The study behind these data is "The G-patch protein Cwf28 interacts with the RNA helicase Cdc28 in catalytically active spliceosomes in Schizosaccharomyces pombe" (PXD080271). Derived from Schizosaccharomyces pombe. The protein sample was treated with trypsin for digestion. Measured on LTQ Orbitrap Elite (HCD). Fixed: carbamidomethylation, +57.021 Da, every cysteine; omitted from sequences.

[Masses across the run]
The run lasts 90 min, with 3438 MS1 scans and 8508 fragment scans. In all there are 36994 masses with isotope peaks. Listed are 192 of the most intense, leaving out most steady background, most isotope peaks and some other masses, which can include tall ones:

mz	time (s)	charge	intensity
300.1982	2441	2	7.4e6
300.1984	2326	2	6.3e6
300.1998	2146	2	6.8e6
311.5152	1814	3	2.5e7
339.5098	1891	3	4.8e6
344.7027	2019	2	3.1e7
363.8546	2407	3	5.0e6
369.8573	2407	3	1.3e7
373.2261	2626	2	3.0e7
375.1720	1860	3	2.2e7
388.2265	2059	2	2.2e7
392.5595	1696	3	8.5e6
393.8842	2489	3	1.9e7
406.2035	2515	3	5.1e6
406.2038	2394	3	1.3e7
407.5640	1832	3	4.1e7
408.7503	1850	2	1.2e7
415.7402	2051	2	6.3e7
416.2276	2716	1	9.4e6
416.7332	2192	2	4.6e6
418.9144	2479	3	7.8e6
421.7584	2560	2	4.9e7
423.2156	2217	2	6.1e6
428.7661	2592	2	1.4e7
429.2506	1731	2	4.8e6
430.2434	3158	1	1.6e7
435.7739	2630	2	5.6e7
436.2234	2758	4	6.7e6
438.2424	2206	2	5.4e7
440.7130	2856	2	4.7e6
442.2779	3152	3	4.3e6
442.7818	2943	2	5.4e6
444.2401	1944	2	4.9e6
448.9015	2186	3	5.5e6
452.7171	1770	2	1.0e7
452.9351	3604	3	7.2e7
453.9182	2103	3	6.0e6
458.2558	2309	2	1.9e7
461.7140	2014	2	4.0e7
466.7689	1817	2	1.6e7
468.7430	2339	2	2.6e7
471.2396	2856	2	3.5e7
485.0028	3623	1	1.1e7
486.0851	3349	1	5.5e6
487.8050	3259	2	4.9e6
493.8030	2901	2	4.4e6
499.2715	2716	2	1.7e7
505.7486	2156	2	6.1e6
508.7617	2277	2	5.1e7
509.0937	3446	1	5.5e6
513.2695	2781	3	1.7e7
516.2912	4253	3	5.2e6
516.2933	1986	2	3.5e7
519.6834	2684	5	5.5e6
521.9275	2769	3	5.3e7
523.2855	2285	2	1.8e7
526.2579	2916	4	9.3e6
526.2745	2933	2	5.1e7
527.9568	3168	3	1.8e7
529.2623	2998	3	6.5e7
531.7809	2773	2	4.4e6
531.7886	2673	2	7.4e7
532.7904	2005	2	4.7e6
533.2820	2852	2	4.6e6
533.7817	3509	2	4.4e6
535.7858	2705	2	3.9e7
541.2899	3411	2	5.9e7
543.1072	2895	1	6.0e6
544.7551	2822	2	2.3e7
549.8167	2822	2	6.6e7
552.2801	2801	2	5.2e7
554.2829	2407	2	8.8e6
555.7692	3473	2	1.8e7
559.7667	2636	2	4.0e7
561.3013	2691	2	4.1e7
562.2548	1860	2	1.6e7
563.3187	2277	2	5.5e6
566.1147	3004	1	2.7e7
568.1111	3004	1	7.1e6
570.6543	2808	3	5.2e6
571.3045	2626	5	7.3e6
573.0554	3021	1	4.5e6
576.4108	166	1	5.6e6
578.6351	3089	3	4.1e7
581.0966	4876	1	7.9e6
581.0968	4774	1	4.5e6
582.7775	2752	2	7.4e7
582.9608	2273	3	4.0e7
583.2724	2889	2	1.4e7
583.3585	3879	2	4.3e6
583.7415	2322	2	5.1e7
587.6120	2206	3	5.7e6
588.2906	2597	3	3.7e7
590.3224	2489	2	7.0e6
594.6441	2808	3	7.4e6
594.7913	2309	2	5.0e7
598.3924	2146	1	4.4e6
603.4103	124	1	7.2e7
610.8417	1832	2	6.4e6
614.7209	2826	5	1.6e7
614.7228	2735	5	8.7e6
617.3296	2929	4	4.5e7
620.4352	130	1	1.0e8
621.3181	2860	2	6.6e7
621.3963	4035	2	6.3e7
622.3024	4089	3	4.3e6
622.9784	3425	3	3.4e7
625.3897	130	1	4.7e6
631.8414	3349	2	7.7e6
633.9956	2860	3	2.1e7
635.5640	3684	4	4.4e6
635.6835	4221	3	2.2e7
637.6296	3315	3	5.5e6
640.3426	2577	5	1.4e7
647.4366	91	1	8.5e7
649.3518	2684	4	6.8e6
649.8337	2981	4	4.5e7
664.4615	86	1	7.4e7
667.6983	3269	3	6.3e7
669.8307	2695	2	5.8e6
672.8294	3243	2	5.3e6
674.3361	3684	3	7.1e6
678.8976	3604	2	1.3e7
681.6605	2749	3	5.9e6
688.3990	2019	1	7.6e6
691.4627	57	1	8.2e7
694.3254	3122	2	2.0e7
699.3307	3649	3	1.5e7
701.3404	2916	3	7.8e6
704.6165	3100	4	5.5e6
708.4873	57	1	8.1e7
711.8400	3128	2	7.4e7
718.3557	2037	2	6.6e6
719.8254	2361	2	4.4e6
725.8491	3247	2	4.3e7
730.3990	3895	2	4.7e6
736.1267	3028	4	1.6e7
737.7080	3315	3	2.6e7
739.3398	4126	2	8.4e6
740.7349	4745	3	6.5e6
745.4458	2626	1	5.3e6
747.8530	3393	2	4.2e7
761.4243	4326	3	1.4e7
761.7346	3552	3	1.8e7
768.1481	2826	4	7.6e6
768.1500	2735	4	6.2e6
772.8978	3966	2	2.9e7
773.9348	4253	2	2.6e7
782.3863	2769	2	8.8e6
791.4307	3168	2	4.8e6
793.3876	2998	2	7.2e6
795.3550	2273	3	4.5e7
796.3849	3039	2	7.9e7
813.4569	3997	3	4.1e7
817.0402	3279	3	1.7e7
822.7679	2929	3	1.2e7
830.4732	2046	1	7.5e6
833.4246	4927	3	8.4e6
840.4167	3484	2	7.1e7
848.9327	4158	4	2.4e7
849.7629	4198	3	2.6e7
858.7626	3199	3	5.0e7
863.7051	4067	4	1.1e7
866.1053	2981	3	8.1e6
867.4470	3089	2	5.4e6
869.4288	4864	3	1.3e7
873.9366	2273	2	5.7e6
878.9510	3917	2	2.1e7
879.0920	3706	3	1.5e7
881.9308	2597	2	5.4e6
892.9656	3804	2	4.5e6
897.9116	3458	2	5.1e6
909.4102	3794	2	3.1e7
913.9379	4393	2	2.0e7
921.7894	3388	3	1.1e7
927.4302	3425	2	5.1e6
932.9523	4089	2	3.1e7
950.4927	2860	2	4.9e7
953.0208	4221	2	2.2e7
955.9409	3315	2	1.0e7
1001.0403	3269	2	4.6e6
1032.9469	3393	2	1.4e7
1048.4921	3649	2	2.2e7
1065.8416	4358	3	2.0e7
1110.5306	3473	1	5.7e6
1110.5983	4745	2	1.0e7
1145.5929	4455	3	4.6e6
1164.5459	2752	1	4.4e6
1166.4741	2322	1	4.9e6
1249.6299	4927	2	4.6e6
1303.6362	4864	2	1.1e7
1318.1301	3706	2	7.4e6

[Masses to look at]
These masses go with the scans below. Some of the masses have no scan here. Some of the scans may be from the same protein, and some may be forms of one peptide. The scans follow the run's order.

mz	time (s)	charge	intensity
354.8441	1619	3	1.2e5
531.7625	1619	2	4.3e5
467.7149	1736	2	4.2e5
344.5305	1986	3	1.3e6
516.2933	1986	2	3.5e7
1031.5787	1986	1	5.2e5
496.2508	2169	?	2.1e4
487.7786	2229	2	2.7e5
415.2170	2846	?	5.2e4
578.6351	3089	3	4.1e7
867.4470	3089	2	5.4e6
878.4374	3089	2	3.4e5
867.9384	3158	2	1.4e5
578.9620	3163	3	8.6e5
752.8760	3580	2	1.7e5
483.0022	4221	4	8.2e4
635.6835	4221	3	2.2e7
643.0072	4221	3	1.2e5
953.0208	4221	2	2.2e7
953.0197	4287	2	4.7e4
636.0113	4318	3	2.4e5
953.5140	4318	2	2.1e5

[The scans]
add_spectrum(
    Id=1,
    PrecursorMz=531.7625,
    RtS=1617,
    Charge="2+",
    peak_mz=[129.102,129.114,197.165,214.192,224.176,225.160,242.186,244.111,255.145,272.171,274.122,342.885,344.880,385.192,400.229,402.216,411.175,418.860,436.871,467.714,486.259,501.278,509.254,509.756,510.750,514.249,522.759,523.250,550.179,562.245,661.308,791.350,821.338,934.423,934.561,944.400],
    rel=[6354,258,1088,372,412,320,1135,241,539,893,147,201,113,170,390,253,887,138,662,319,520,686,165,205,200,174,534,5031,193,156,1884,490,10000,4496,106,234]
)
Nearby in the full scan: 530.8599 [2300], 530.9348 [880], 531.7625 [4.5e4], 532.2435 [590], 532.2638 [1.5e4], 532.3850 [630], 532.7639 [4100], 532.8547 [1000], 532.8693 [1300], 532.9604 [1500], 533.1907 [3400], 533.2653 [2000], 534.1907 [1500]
Best hit: KICCTQPR
P(correct): 0.99
Matched peaks: immonium R 129.11 | a2 214.19 | b2-H2O 224.18 | b2-NH3 225.16 | b2 242.19 | y2-NH3 255.15 | y2 272.17 | int(IC) 274.12 | b3-NH3 385.19 | y3 400.23 | b3 402.22 | y6 2+ 411.18 | y7 2+ 467.71 | y4 501.28 | precursor-H2O 2+ 522.76 | precursor-NH3 2+ 523.25 | b4 562.25 | y5 661.31 | b6 791.35 | y6 821.34 | y7 934.42

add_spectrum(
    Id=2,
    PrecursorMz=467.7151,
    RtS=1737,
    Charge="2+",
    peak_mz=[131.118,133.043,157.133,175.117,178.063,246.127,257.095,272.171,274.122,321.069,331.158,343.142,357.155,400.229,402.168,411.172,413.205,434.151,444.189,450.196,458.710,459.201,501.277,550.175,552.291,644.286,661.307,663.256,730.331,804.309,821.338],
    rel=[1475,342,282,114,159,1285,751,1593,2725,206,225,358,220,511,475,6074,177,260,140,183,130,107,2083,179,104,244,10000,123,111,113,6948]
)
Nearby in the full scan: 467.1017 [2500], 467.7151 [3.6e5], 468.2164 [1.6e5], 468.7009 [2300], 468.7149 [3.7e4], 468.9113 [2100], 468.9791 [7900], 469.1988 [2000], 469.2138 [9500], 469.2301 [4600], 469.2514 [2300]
Relative to scan 1, the neutral mass is about 128.09 Da lighter. Shared peaks include that scan's y2, y3, y4, y5, y6 and y6 2+. Moved by the same mass: scan 1's b3 to 274.12 (b2 here), b4 to 434.15 (b3 here), b6 to 663.26 (b5 here).
Best hit: ICCTQPR
P(correct): 0.99
Matched peaks: immonium C(cam) 133.04 | y1 175.12 | a2 246.13 | y2 272.17 | b2 274.12 | int(CC) 321.07 | y5 2+ 331.16 | y3 400.23 | y6-H2O 2+ 402.17 | y6 2+ 411.17 | b3 434.15 | precursor-H2O 2+ 458.71 | precursor-NH3 2+ 459.20 | y4 501.28 | int(CCTQ) 550.18 | y5-NH3 644.29 | y5 661.31 | b5 663.26 | y6-NH3 804.31 | y6 821.34

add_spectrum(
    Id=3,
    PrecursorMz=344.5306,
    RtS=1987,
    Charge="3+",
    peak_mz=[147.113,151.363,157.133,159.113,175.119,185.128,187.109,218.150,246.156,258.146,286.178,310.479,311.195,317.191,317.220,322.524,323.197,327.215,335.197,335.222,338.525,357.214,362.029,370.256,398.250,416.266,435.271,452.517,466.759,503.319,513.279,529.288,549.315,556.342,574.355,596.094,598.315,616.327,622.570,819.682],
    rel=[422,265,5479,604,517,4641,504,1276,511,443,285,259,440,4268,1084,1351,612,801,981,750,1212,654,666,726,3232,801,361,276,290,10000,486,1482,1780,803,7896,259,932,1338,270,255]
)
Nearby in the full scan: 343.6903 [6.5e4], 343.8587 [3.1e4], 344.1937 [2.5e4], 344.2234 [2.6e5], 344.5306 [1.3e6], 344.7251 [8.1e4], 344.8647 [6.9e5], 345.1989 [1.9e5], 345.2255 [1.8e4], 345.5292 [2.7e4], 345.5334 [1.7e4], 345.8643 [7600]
Best hit: RVAAMSVAAR
P(correct): 0.99
Matched peaks: y1 175.12 | y2 246.16 | int(SVA) 258.15 | y3 317.19 | b3 327.22 | precursor-H2O 3+ 338.53 | a4 370.26 | b4 398.25 | y4 416.27 | b5 529.29 | b6-H2O 598.32 | b6 616.33

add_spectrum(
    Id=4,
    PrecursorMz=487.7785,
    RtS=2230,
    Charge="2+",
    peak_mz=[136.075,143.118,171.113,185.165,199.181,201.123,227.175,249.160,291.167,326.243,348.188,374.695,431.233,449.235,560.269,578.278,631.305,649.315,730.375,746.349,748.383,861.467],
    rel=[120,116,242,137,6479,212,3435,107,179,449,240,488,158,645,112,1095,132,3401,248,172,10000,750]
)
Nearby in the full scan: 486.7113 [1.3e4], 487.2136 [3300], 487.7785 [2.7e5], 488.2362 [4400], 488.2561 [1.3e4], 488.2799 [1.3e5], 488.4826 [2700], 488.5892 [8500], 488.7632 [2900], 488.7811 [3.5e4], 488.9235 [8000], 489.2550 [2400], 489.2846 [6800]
Best hit: LIVAETGSGK
P(correct): 0.99
Matched peaks: int(VA-CO) 143.12 | int(VA) 171.11 | a2 199.18 | b2 227.18 | y3 291.17 | b3 326.24 | y4 348.19 | y8 2+ 374.70 | y9 2+ 431.23 | y5 449.24 | y6-H2O 560.27 | y6 578.28 | y7-H2O 631.31 | y7 649.32 | y8-H2O 730.38 | y8 748.38 | y9 861.47

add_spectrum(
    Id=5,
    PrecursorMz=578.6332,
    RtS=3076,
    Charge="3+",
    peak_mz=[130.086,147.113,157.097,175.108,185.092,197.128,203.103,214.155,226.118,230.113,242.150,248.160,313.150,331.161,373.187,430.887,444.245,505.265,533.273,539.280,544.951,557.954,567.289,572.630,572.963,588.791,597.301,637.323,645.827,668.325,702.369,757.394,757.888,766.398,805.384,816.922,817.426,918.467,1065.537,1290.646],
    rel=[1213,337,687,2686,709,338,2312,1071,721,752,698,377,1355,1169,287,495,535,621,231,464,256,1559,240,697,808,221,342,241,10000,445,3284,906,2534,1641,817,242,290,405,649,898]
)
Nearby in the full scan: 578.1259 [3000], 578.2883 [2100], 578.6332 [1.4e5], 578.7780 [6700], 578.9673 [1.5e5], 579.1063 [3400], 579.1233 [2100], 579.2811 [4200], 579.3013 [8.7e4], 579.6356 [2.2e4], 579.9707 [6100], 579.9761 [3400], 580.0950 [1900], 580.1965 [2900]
Best hit: TTQLPQFLHEAGYTK
P(correct): 0.99
Matched peaks: y1-NH3 130.09 | y1 147.11 | a2 175.11 | b2-H2O 185.09 | b2 203.10 | int(QL-CO) 214.16 | int(PQ) 226.12 | int(TQ) 230.11 | int(QL) 242.15 | y2 248.16 | b3-H2O 313.15 | b3 331.16 | int(PQF) 373.19 | b4 444.25 | y9 2+ 533.27 | y5 539.28 | y14 3+ 544.95 | precursor-H2O 3+ 572.63 | precursor-NH3 3+ 572.96 | y10-NH3 2+ 588.79 | y10 2+ 597.30 | y11 2+ 645.83 | y6 668.33 | y12 2+ 702.37 | y13-H2O 2+ 757.39 | y13-NH3 2+ 757.89 | y13 2+ 766.40 | y7 805.38 | y14 2+ 816.92 | y14 2+ isotope 817.43 | y8 918.47 | y9 1065.54 | y11 1290.65

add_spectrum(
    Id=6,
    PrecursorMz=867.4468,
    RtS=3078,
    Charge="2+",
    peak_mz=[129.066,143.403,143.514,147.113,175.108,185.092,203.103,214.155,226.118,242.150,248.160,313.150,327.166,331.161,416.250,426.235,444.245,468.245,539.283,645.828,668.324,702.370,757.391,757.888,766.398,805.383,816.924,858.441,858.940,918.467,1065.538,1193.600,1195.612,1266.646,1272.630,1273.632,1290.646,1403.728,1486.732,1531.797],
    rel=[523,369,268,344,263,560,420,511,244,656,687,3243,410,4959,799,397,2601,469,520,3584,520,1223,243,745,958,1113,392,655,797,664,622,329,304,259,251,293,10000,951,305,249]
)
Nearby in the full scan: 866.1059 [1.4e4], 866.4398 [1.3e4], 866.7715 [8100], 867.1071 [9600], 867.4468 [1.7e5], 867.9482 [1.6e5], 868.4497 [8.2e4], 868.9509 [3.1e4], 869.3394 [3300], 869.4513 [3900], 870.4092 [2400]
Same neutral mass as scan 5, in a different charge state and at about the same time. The peaks in common include that scan's y7, y8, y9, y11, y11 2+, y12 2+, y13 2+ and y14 2+.
Best hit: TTQLPQFLHEAGYTK
P(correct): 0.99
Matched peaks: int(AG) 129.07 | y1 147.11 | a2 175.11 | b2-H2O 185.09 | b2 203.10 | int(QL-CO) 214.16 | int(PQ) 226.12 | int(QL) 242.15 | y2 248.16 | b3-H2O 313.15 | b3 331.16 | a4 416.25 | b4-H2O 426.24 | b4 444.25 | y4 468.25 | y5 539.28 | y11 2+ 645.83 | y6 668.32 | y12 2+ 702.37 | y13-H2O 2+ 757.39 | y13-NH3 2+ 757.89 | y13 2+ 766.40 | y7 805.38 | y14 2+ 816.92 | precursor-H2O 2+ 858.44 | precursor-NH3 2+ 858.94 | y8 918.47 | y9 1065.54 | y10 1193.60 | b10 1195.61 | b11 1266.65 | y11-H2O 1272.63 | y11-H2O isotope 1273.63 | y11 1290.65 | y12 1403.73 | b13 1486.73 | y13 1531.80

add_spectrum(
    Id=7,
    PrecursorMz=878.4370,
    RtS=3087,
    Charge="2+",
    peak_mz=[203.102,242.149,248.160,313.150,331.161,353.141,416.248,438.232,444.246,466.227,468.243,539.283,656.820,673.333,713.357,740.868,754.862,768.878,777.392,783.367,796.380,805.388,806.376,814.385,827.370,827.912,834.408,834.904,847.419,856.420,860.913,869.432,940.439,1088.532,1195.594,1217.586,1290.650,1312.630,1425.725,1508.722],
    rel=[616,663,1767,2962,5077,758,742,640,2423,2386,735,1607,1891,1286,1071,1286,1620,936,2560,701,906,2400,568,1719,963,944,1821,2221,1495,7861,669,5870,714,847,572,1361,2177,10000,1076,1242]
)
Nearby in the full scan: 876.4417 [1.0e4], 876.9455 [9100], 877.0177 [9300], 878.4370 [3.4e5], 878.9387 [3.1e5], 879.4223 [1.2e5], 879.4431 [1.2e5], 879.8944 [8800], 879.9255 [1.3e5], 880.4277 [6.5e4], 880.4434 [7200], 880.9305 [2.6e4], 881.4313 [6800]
Against scan 6, this peptide measures about 21.98 Da heavier. Recurring here: that scan's b2, b3, b4, y2, y4 and y5. Moved by the same mass: that scan's b10 to 1217.59, b13 to 1508.72, y7 to 827.37, y8 to 940.44, y11 to 1312.63.
Best hit: TTQLPQFLHEAGYTK plus a sodium ion in place of a proton (+21.982 Da), site not determined
P(correct): 0.90
Matched peaks: b2 203.10 | int(QL) 242.15 | y2 248.16 | b3-H2O 313.15 | b3 331.16 | a4 416.25 | b4 444.25 | y4 468.24 | y5 539.28 | y11 2+ 656.82 | b12 2+ 673.33 | y12 2+ 713.36 | b13 2+ 754.86 | y13-NH3 2+ 768.88 | y13 2+ 777.39 | b14-H2O 2+ 796.38 | b14 2+ 805.39 | y7 827.37 | y14 2+ 827.91 | precursor-H2O 2+ 869.43 | y8 940.44 | b10 1217.59 | y11 1312.63 | y12 1425.73 | b13 1508.72

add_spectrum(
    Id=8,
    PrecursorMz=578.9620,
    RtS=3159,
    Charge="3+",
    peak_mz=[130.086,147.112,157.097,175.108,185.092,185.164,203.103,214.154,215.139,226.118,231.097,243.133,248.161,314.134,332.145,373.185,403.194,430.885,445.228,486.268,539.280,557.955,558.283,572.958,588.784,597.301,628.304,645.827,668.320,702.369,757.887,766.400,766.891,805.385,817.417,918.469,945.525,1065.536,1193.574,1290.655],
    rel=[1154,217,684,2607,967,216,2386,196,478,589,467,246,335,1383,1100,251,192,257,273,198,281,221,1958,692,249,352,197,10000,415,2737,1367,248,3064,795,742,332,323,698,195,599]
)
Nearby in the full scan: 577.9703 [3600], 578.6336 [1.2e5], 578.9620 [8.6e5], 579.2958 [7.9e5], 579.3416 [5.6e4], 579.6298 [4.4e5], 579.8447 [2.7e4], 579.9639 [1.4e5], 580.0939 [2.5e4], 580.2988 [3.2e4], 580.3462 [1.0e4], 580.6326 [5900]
Compared with scan 6, the neutral mass is about 0.99 Da heavier. Recurring here: that scan's y5, y6, y7, y8, y9, y11, y11 2+ and y12 2+. Moved by the same mass, divided by the ion's charge: scan 6's b3 to 332.15, b4 to 445.23, y13 2+ to 766.89.
Best hit: TTQ[+0.9840]LPQFLHEAGYTK
P(correct): 0.99
Matched peaks: y1-NH3 130.09 | y1 147.11 | a2 175.11 | b2-H2O 185.09 | b2 203.10 | int(Q[+0.9840]L-CO) 215.14 | int(PQ) 226.12 | int(TQ[+0.9840]) 231.10 | int(Q[+0.9840]L) 243.13 | y2 248.16 | b3-H2O 314.13 | b3 332.15 | int(PQF) 373.19 | y7 2+ 403.19 | b4 445.23 | int(LPQF) 486.27 | y5 539.28 | precursor-H2O 3+ 572.96 | y10-NH3 2+ 588.78 | y10 2+ 597.30 | y11 2+ 645.83 | y6 668.32 | y12 2+ 702.37 | y13-H2O 2+ 757.89 | y13 2+ 766.89 | y7 805.39 | b7 817.42 | y8 918.47 | y9 1065.54 | y11 1290.66

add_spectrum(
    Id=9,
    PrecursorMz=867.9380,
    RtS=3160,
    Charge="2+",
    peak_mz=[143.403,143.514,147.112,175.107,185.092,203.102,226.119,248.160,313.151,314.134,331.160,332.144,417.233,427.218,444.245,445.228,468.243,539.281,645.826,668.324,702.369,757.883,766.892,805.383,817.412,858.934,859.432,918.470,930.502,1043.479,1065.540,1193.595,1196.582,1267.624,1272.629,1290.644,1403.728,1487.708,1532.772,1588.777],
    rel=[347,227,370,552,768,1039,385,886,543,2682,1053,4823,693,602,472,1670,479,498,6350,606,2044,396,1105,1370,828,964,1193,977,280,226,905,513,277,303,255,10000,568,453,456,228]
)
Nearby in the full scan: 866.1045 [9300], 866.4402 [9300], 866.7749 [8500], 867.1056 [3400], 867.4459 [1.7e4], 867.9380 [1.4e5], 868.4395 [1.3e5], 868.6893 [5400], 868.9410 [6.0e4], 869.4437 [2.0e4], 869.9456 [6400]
Same neutral mass as scan 8, in a different charge state and at about the same time. Shared peaks include that scan's y6, y7, y8, y9, y11, y11 2+, y12 2+ and y13 2+.
Best hit: TTQ[+0.9840]LPQFLHEAGYTK
P(correct): 0.99
Matched peaks: y1 147.11 | a2 175.11 | b2-H2O 185.09 | b2 203.10 | int(PQ) 226.12 | y2 248.16 | b3-H2O 314.13 | b3 332.14 | a4 417.23 | b4-H2O 427.22 | b4 445.23 | y4 468.24 | y5 539.28 | y11 2+ 645.83 | y6 668.32 | y12 2+ 702.37 | y13-H2O 2+ 757.88 | y13 2+ 766.89 | y7 805.38 | b7 817.41 | precursor-H2O 2+ 858.93 | precursor-NH3 2+ 859.43 | y8 918.47 | y9 1065.54 | y10 1193.60 | b10 1196.58 | b11 1267.62 | y11-H2O 1272.63 | y11 1290.64 | y12 1403.73 | b13 1487.71 | y13 1532.77

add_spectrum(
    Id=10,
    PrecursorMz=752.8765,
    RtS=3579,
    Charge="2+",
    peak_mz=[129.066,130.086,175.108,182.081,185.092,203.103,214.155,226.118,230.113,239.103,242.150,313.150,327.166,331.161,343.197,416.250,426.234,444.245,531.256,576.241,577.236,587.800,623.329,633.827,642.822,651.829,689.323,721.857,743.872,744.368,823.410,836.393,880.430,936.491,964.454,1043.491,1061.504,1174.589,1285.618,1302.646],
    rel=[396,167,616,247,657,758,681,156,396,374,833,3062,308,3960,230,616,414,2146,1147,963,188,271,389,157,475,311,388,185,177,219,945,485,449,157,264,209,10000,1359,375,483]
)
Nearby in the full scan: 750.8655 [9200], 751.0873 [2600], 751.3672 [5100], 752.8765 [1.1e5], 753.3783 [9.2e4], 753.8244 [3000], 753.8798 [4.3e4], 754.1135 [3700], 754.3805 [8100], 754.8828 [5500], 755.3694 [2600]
Against scan 5, the neutral mass is about 229.14 Da lighter. Recurring here: scan 5's b2, b3 and b4. Shifted by that mass, divided by the ion's charge: that scan's y7 to 576.24 (y5 here), y8 to 689.32 (y6 here), y9 to 836.39 (y7 here), y11 to 1061.50 (y9 here), y11 2+ to 531.26 (y9 2+ here).
Best hit: TTQLPQFLHEAGY
P(correct): 0.99
Matched peaks: int(AG) 129.07 | a2 175.11 | y1 182.08 | b2-H2O 185.09 | b2 203.10 | int(QL-CO) 214.16 | int(PQ) 226.12 | int(TQ) 230.11 | y2 239.10 | int(QL) 242.15 | b3-H2O 313.15 | b3 331.16 | int(TQL) 343.20 | a4 416.25 | b4-H2O 426.23 | b4 444.25 | y9 2+ 531.26 | y5 576.24 | y10 2+ 587.80 | int(PQFLH) 623.33 | b11 2+ 633.83 | y11-H2O 2+ 642.82 | y11 2+ 651.83 | y6 689.32 | precursor-H2O 2+ 743.87 | precursor-NH3 2+ 744.37 | y7 836.39 | y8 964.45 | y9-H2O 1043.49 | y9 1061.50 | y10 1174.59 | y11-NH3 1285.62 | y11 1302.65

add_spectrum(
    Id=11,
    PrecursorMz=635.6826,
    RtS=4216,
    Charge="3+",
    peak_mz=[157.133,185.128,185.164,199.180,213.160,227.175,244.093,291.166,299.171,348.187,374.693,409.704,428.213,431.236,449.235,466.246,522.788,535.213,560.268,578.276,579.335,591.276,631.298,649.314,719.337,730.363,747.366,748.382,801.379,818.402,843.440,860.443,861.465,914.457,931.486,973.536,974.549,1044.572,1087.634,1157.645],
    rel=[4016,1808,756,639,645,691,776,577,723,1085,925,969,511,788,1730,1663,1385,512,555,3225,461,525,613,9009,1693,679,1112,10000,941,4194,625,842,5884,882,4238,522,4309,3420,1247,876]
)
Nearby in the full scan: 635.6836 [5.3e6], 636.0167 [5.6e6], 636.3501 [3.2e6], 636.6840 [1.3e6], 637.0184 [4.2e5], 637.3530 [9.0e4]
Against scan 4, the neutral mass is about 930.48 Da heavier. The peaks in common include that scan's y4, y5, y6, y7, y8, y8 2+, y9 and y9 2+. Shifted by that mass: that scan's b2 to 1157.65 (b10 here).
Best hit: AINEYQVLLIVAETGSGK
P(correct): 0.99
Matched peaks: a2 157.13 | b2 185.13 | int(VL-CO) 185.16 | int(LL-CO) 199.18 | int(VL) 213.16 | int(LL) 227.18 | int(NE) 244.09 | y3 291.17 | b3 299.17 | y4 348.19 | y8 2+ 374.69 | b4 428.21 | y9 2+ 431.24 | y5 449.24 | int(NEYQ) 535.21 | y6-H2O 560.27 | y6 578.28 | b5 591.28 | y7-H2O 631.30 | y7 649.31 | b6 719.34 | y8 748.38 | b7-NH3 801.38 | b7 818.40 | y9 861.47 | b8-NH3 914.46 | b8 931.49 | y10 974.55 | b9 1044.57 | y11 1087.63 | b10 1157.65

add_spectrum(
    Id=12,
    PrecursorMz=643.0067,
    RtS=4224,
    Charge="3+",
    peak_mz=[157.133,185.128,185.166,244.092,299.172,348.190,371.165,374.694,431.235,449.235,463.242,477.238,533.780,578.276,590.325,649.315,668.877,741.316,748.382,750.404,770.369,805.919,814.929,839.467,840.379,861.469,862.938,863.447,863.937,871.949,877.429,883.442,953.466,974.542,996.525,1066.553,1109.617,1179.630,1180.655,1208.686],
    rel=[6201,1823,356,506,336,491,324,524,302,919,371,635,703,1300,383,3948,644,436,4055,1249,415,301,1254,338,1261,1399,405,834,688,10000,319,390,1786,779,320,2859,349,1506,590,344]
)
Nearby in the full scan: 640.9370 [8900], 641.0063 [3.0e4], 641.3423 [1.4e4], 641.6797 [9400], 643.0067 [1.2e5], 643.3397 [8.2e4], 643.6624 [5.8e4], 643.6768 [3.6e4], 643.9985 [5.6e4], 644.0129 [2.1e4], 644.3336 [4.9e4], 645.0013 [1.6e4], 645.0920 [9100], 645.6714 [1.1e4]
Best hit: none found

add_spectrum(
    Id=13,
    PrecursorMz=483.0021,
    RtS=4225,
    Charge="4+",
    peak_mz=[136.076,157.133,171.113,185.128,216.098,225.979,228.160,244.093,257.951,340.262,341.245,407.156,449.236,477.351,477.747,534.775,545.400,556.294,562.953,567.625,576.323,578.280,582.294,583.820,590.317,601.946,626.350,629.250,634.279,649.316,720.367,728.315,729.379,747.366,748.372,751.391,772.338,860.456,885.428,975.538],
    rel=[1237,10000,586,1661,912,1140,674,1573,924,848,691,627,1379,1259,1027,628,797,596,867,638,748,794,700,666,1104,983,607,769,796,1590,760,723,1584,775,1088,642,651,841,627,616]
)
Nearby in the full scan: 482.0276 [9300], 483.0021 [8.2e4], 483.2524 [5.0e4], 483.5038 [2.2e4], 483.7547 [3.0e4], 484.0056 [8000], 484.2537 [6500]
Best hit: none found

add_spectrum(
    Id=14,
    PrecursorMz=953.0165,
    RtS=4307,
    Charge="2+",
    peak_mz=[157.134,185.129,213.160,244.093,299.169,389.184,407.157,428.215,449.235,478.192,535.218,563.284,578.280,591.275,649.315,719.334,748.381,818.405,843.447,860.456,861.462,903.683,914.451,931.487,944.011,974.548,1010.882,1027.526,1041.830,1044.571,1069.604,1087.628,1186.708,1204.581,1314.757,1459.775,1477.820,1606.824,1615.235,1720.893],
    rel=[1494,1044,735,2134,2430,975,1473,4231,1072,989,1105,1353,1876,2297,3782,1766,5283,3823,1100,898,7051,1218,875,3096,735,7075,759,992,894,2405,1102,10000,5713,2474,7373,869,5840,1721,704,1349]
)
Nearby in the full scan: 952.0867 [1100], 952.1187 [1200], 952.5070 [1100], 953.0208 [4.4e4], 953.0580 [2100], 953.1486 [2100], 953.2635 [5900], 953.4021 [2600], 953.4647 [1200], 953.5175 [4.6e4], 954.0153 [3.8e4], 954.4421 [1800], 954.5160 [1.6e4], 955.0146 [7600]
Same neutral mass as scan 11, at another charge, but 2 min later. Shared peaks include scan 11's b9, y5, y6, y7, y8, y9, y10 and y11.
Best hit: AINEYQVLLIVAETGSGK
P(correct): 0.99
Matched peaks: a2 157.13 | b2 185.13 | int(VL) 213.16 | int(NE) 244.09 | b3 299.17 | int(NEY) 407.16 | b4 428.22 | y5 449.24 | a5 563.28 | y6 578.28 | b5 591.28 | y7 649.32 | b6 719.33 | y8 748.38 | b7 818.41 | y9-H2O 843.45 | y9 861.46 | b8-NH3 914.45 | b8 931.49 | precursor-H2O 2+ 944.01 | y10 974.55 | b9-NH3 1027.53 | b9 1044.57 | y11 1087.63 | y12 1186.71 | y13 1314.76 | y14 1477.82 | y16 1720.89

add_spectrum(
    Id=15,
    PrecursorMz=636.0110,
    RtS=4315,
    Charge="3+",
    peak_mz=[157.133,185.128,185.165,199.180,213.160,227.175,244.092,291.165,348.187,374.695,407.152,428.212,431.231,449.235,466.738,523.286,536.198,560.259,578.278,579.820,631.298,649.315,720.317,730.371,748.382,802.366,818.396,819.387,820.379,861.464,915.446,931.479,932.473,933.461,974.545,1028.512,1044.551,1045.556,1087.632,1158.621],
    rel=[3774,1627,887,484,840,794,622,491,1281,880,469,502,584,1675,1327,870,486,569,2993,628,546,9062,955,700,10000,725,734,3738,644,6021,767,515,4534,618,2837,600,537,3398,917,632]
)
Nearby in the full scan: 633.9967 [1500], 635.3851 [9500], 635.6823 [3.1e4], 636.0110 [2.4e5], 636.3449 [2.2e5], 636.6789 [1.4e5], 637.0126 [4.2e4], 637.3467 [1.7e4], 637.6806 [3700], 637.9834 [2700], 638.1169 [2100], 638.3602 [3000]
Compared with scan 11, the neutral mass is about 0.99 Da heavier. Shared peaks include that scan's y6, y7, y8, y8 2+, y9, y9 2+, y10 and y11. Shifted by that mass: scan 11's b6 to 720.32, b7 to 819.39, b8 to 932.47, b9 to 1045.56.
Best hit: AINEYQ[+0.9840]VLLIVAETGSGK
P(correct): 0.85
Runners-up: AIN[+0.9840]EYQVLLIVAETGSGK [0.10]
Matched peaks under the best match: a2 157.13 | b2 185.13 | int(VL-CO) 185.17 | int(LL-CO) 199.18 | int(VL) 213.16 | int(LL) 227.18 | int(NE) 244.09 | y3 291.17 | y4 348.19 | y8 2+ 374.70 | b4 428.21 | y9 2+ 431.23 | y5 449.24 | int(NEYQ[+0.9840]) 536.20 | y6 578.28 | y7-H2O 631.30 | y7 649.32 | b6 720.32 | y8-H2O 730.37 | y8 748.38 | b7-NH3 802.37 | b7 819.39 | y9 861.46 | b8-NH3 915.45 | b8 932.47 | y10 974.55 | b9 1045.56 | y11 1087.63

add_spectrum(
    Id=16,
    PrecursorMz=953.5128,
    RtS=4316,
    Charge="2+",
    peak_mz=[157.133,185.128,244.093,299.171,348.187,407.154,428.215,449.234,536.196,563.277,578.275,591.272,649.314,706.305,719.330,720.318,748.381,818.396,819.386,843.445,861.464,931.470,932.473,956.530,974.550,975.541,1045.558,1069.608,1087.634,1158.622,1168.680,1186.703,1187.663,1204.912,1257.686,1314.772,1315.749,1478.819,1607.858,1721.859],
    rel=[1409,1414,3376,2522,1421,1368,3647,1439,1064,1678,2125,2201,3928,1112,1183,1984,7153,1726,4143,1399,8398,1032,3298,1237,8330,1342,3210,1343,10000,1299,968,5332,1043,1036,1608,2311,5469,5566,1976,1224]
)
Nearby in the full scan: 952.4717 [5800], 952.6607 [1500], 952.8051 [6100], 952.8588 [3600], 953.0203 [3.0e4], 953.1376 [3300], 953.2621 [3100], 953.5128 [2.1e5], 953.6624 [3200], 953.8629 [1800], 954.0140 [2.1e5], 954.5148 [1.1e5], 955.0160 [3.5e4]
Same neutral mass as scan 15, at another charge and at about the same time. Shared peaks include scan 15's y4, y5, y6, y7, y8, y9, y10 and y11.
Best hit: AINEYQ[+0.9840]VLLIVAETGSGK
P(correct): 0.99
Matched peaks: a2 157.13 | b2 185.13 | int(NE) 244.09 | b3 299.17 | y4 348.19 | int(NEY) 407.15 | b4 428.22 | y5 449.23 | int(NEYQ[+0.9840]) 536.20 | a5 563.28 | y6 578.28 | b5 591.27 | y7 649.31 | b6 720.32 | y8 748.38 | b7 819.39 | y9-H2O 843.45 | y9 861.46 | b8 932.47 | y10-H2O 956.53 | y10 974.55 | b9 1045.56 | y11 1087.63 | y12-H2O 1168.68 | y12 1186.70 | y13 1315.75 | y14 1478.82 | y15 1607.86

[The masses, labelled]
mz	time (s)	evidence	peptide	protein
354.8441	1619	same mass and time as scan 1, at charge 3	KICCTQPR	cdc28
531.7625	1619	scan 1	KICCTQPR	cdc28
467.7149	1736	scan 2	ICCTQPR	cdc28
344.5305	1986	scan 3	RVAAMSVAAR	cdc28
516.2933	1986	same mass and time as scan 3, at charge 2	RVAAMSVAAR	cdc28
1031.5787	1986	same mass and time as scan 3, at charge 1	RVAAMSVAAR	cdc28
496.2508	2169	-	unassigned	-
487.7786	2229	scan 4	LIVAETGSGK	cdc28
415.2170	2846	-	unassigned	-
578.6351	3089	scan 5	TTQLPQFLHEAGYTK	cdc28
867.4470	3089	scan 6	TTQLPQFLHEAGYTK	cdc28
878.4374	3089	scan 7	TTQLPQFLHEAGYTK plus a sodium ion in place of a proton (+21.982 Da), site not determined	cdc28
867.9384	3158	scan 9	TTQ[+0.9840]LPQFLHEAGYTK	cdc28
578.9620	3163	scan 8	TTQ[+0.9840]LPQFLHEAGYTK	cdc28
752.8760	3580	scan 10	TTQLPQFLHEAGY	cdc28
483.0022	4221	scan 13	unassigned	-
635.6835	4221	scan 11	AINEYQVLLIVAETGSGK	cdc28
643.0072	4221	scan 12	unassigned	-
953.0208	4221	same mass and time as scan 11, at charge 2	AINEYQVLLIVAETGSGK	cdc28
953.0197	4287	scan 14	AINEYQVLLIVAETGSGK	cdc28
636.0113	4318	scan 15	AINEYQ[+0.9840]VLLIVAETGSGK (site uncertain)	cdc28
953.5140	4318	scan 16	AINEYQ[+0.9840]VLLIVAETGSGK	cdc28

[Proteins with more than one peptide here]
- Scans 1, 2, 3, 4, 5, 6, 7, 8, 9, 10, 11, 14, 15 and 16: 7 peptides of Pre-mRNA-splicing factor ATP-dependent RNA helicase-like protein cdc28 (cdc28, Q10752). These scans cover residues 430-462 and 466-483 of its 1055 residues.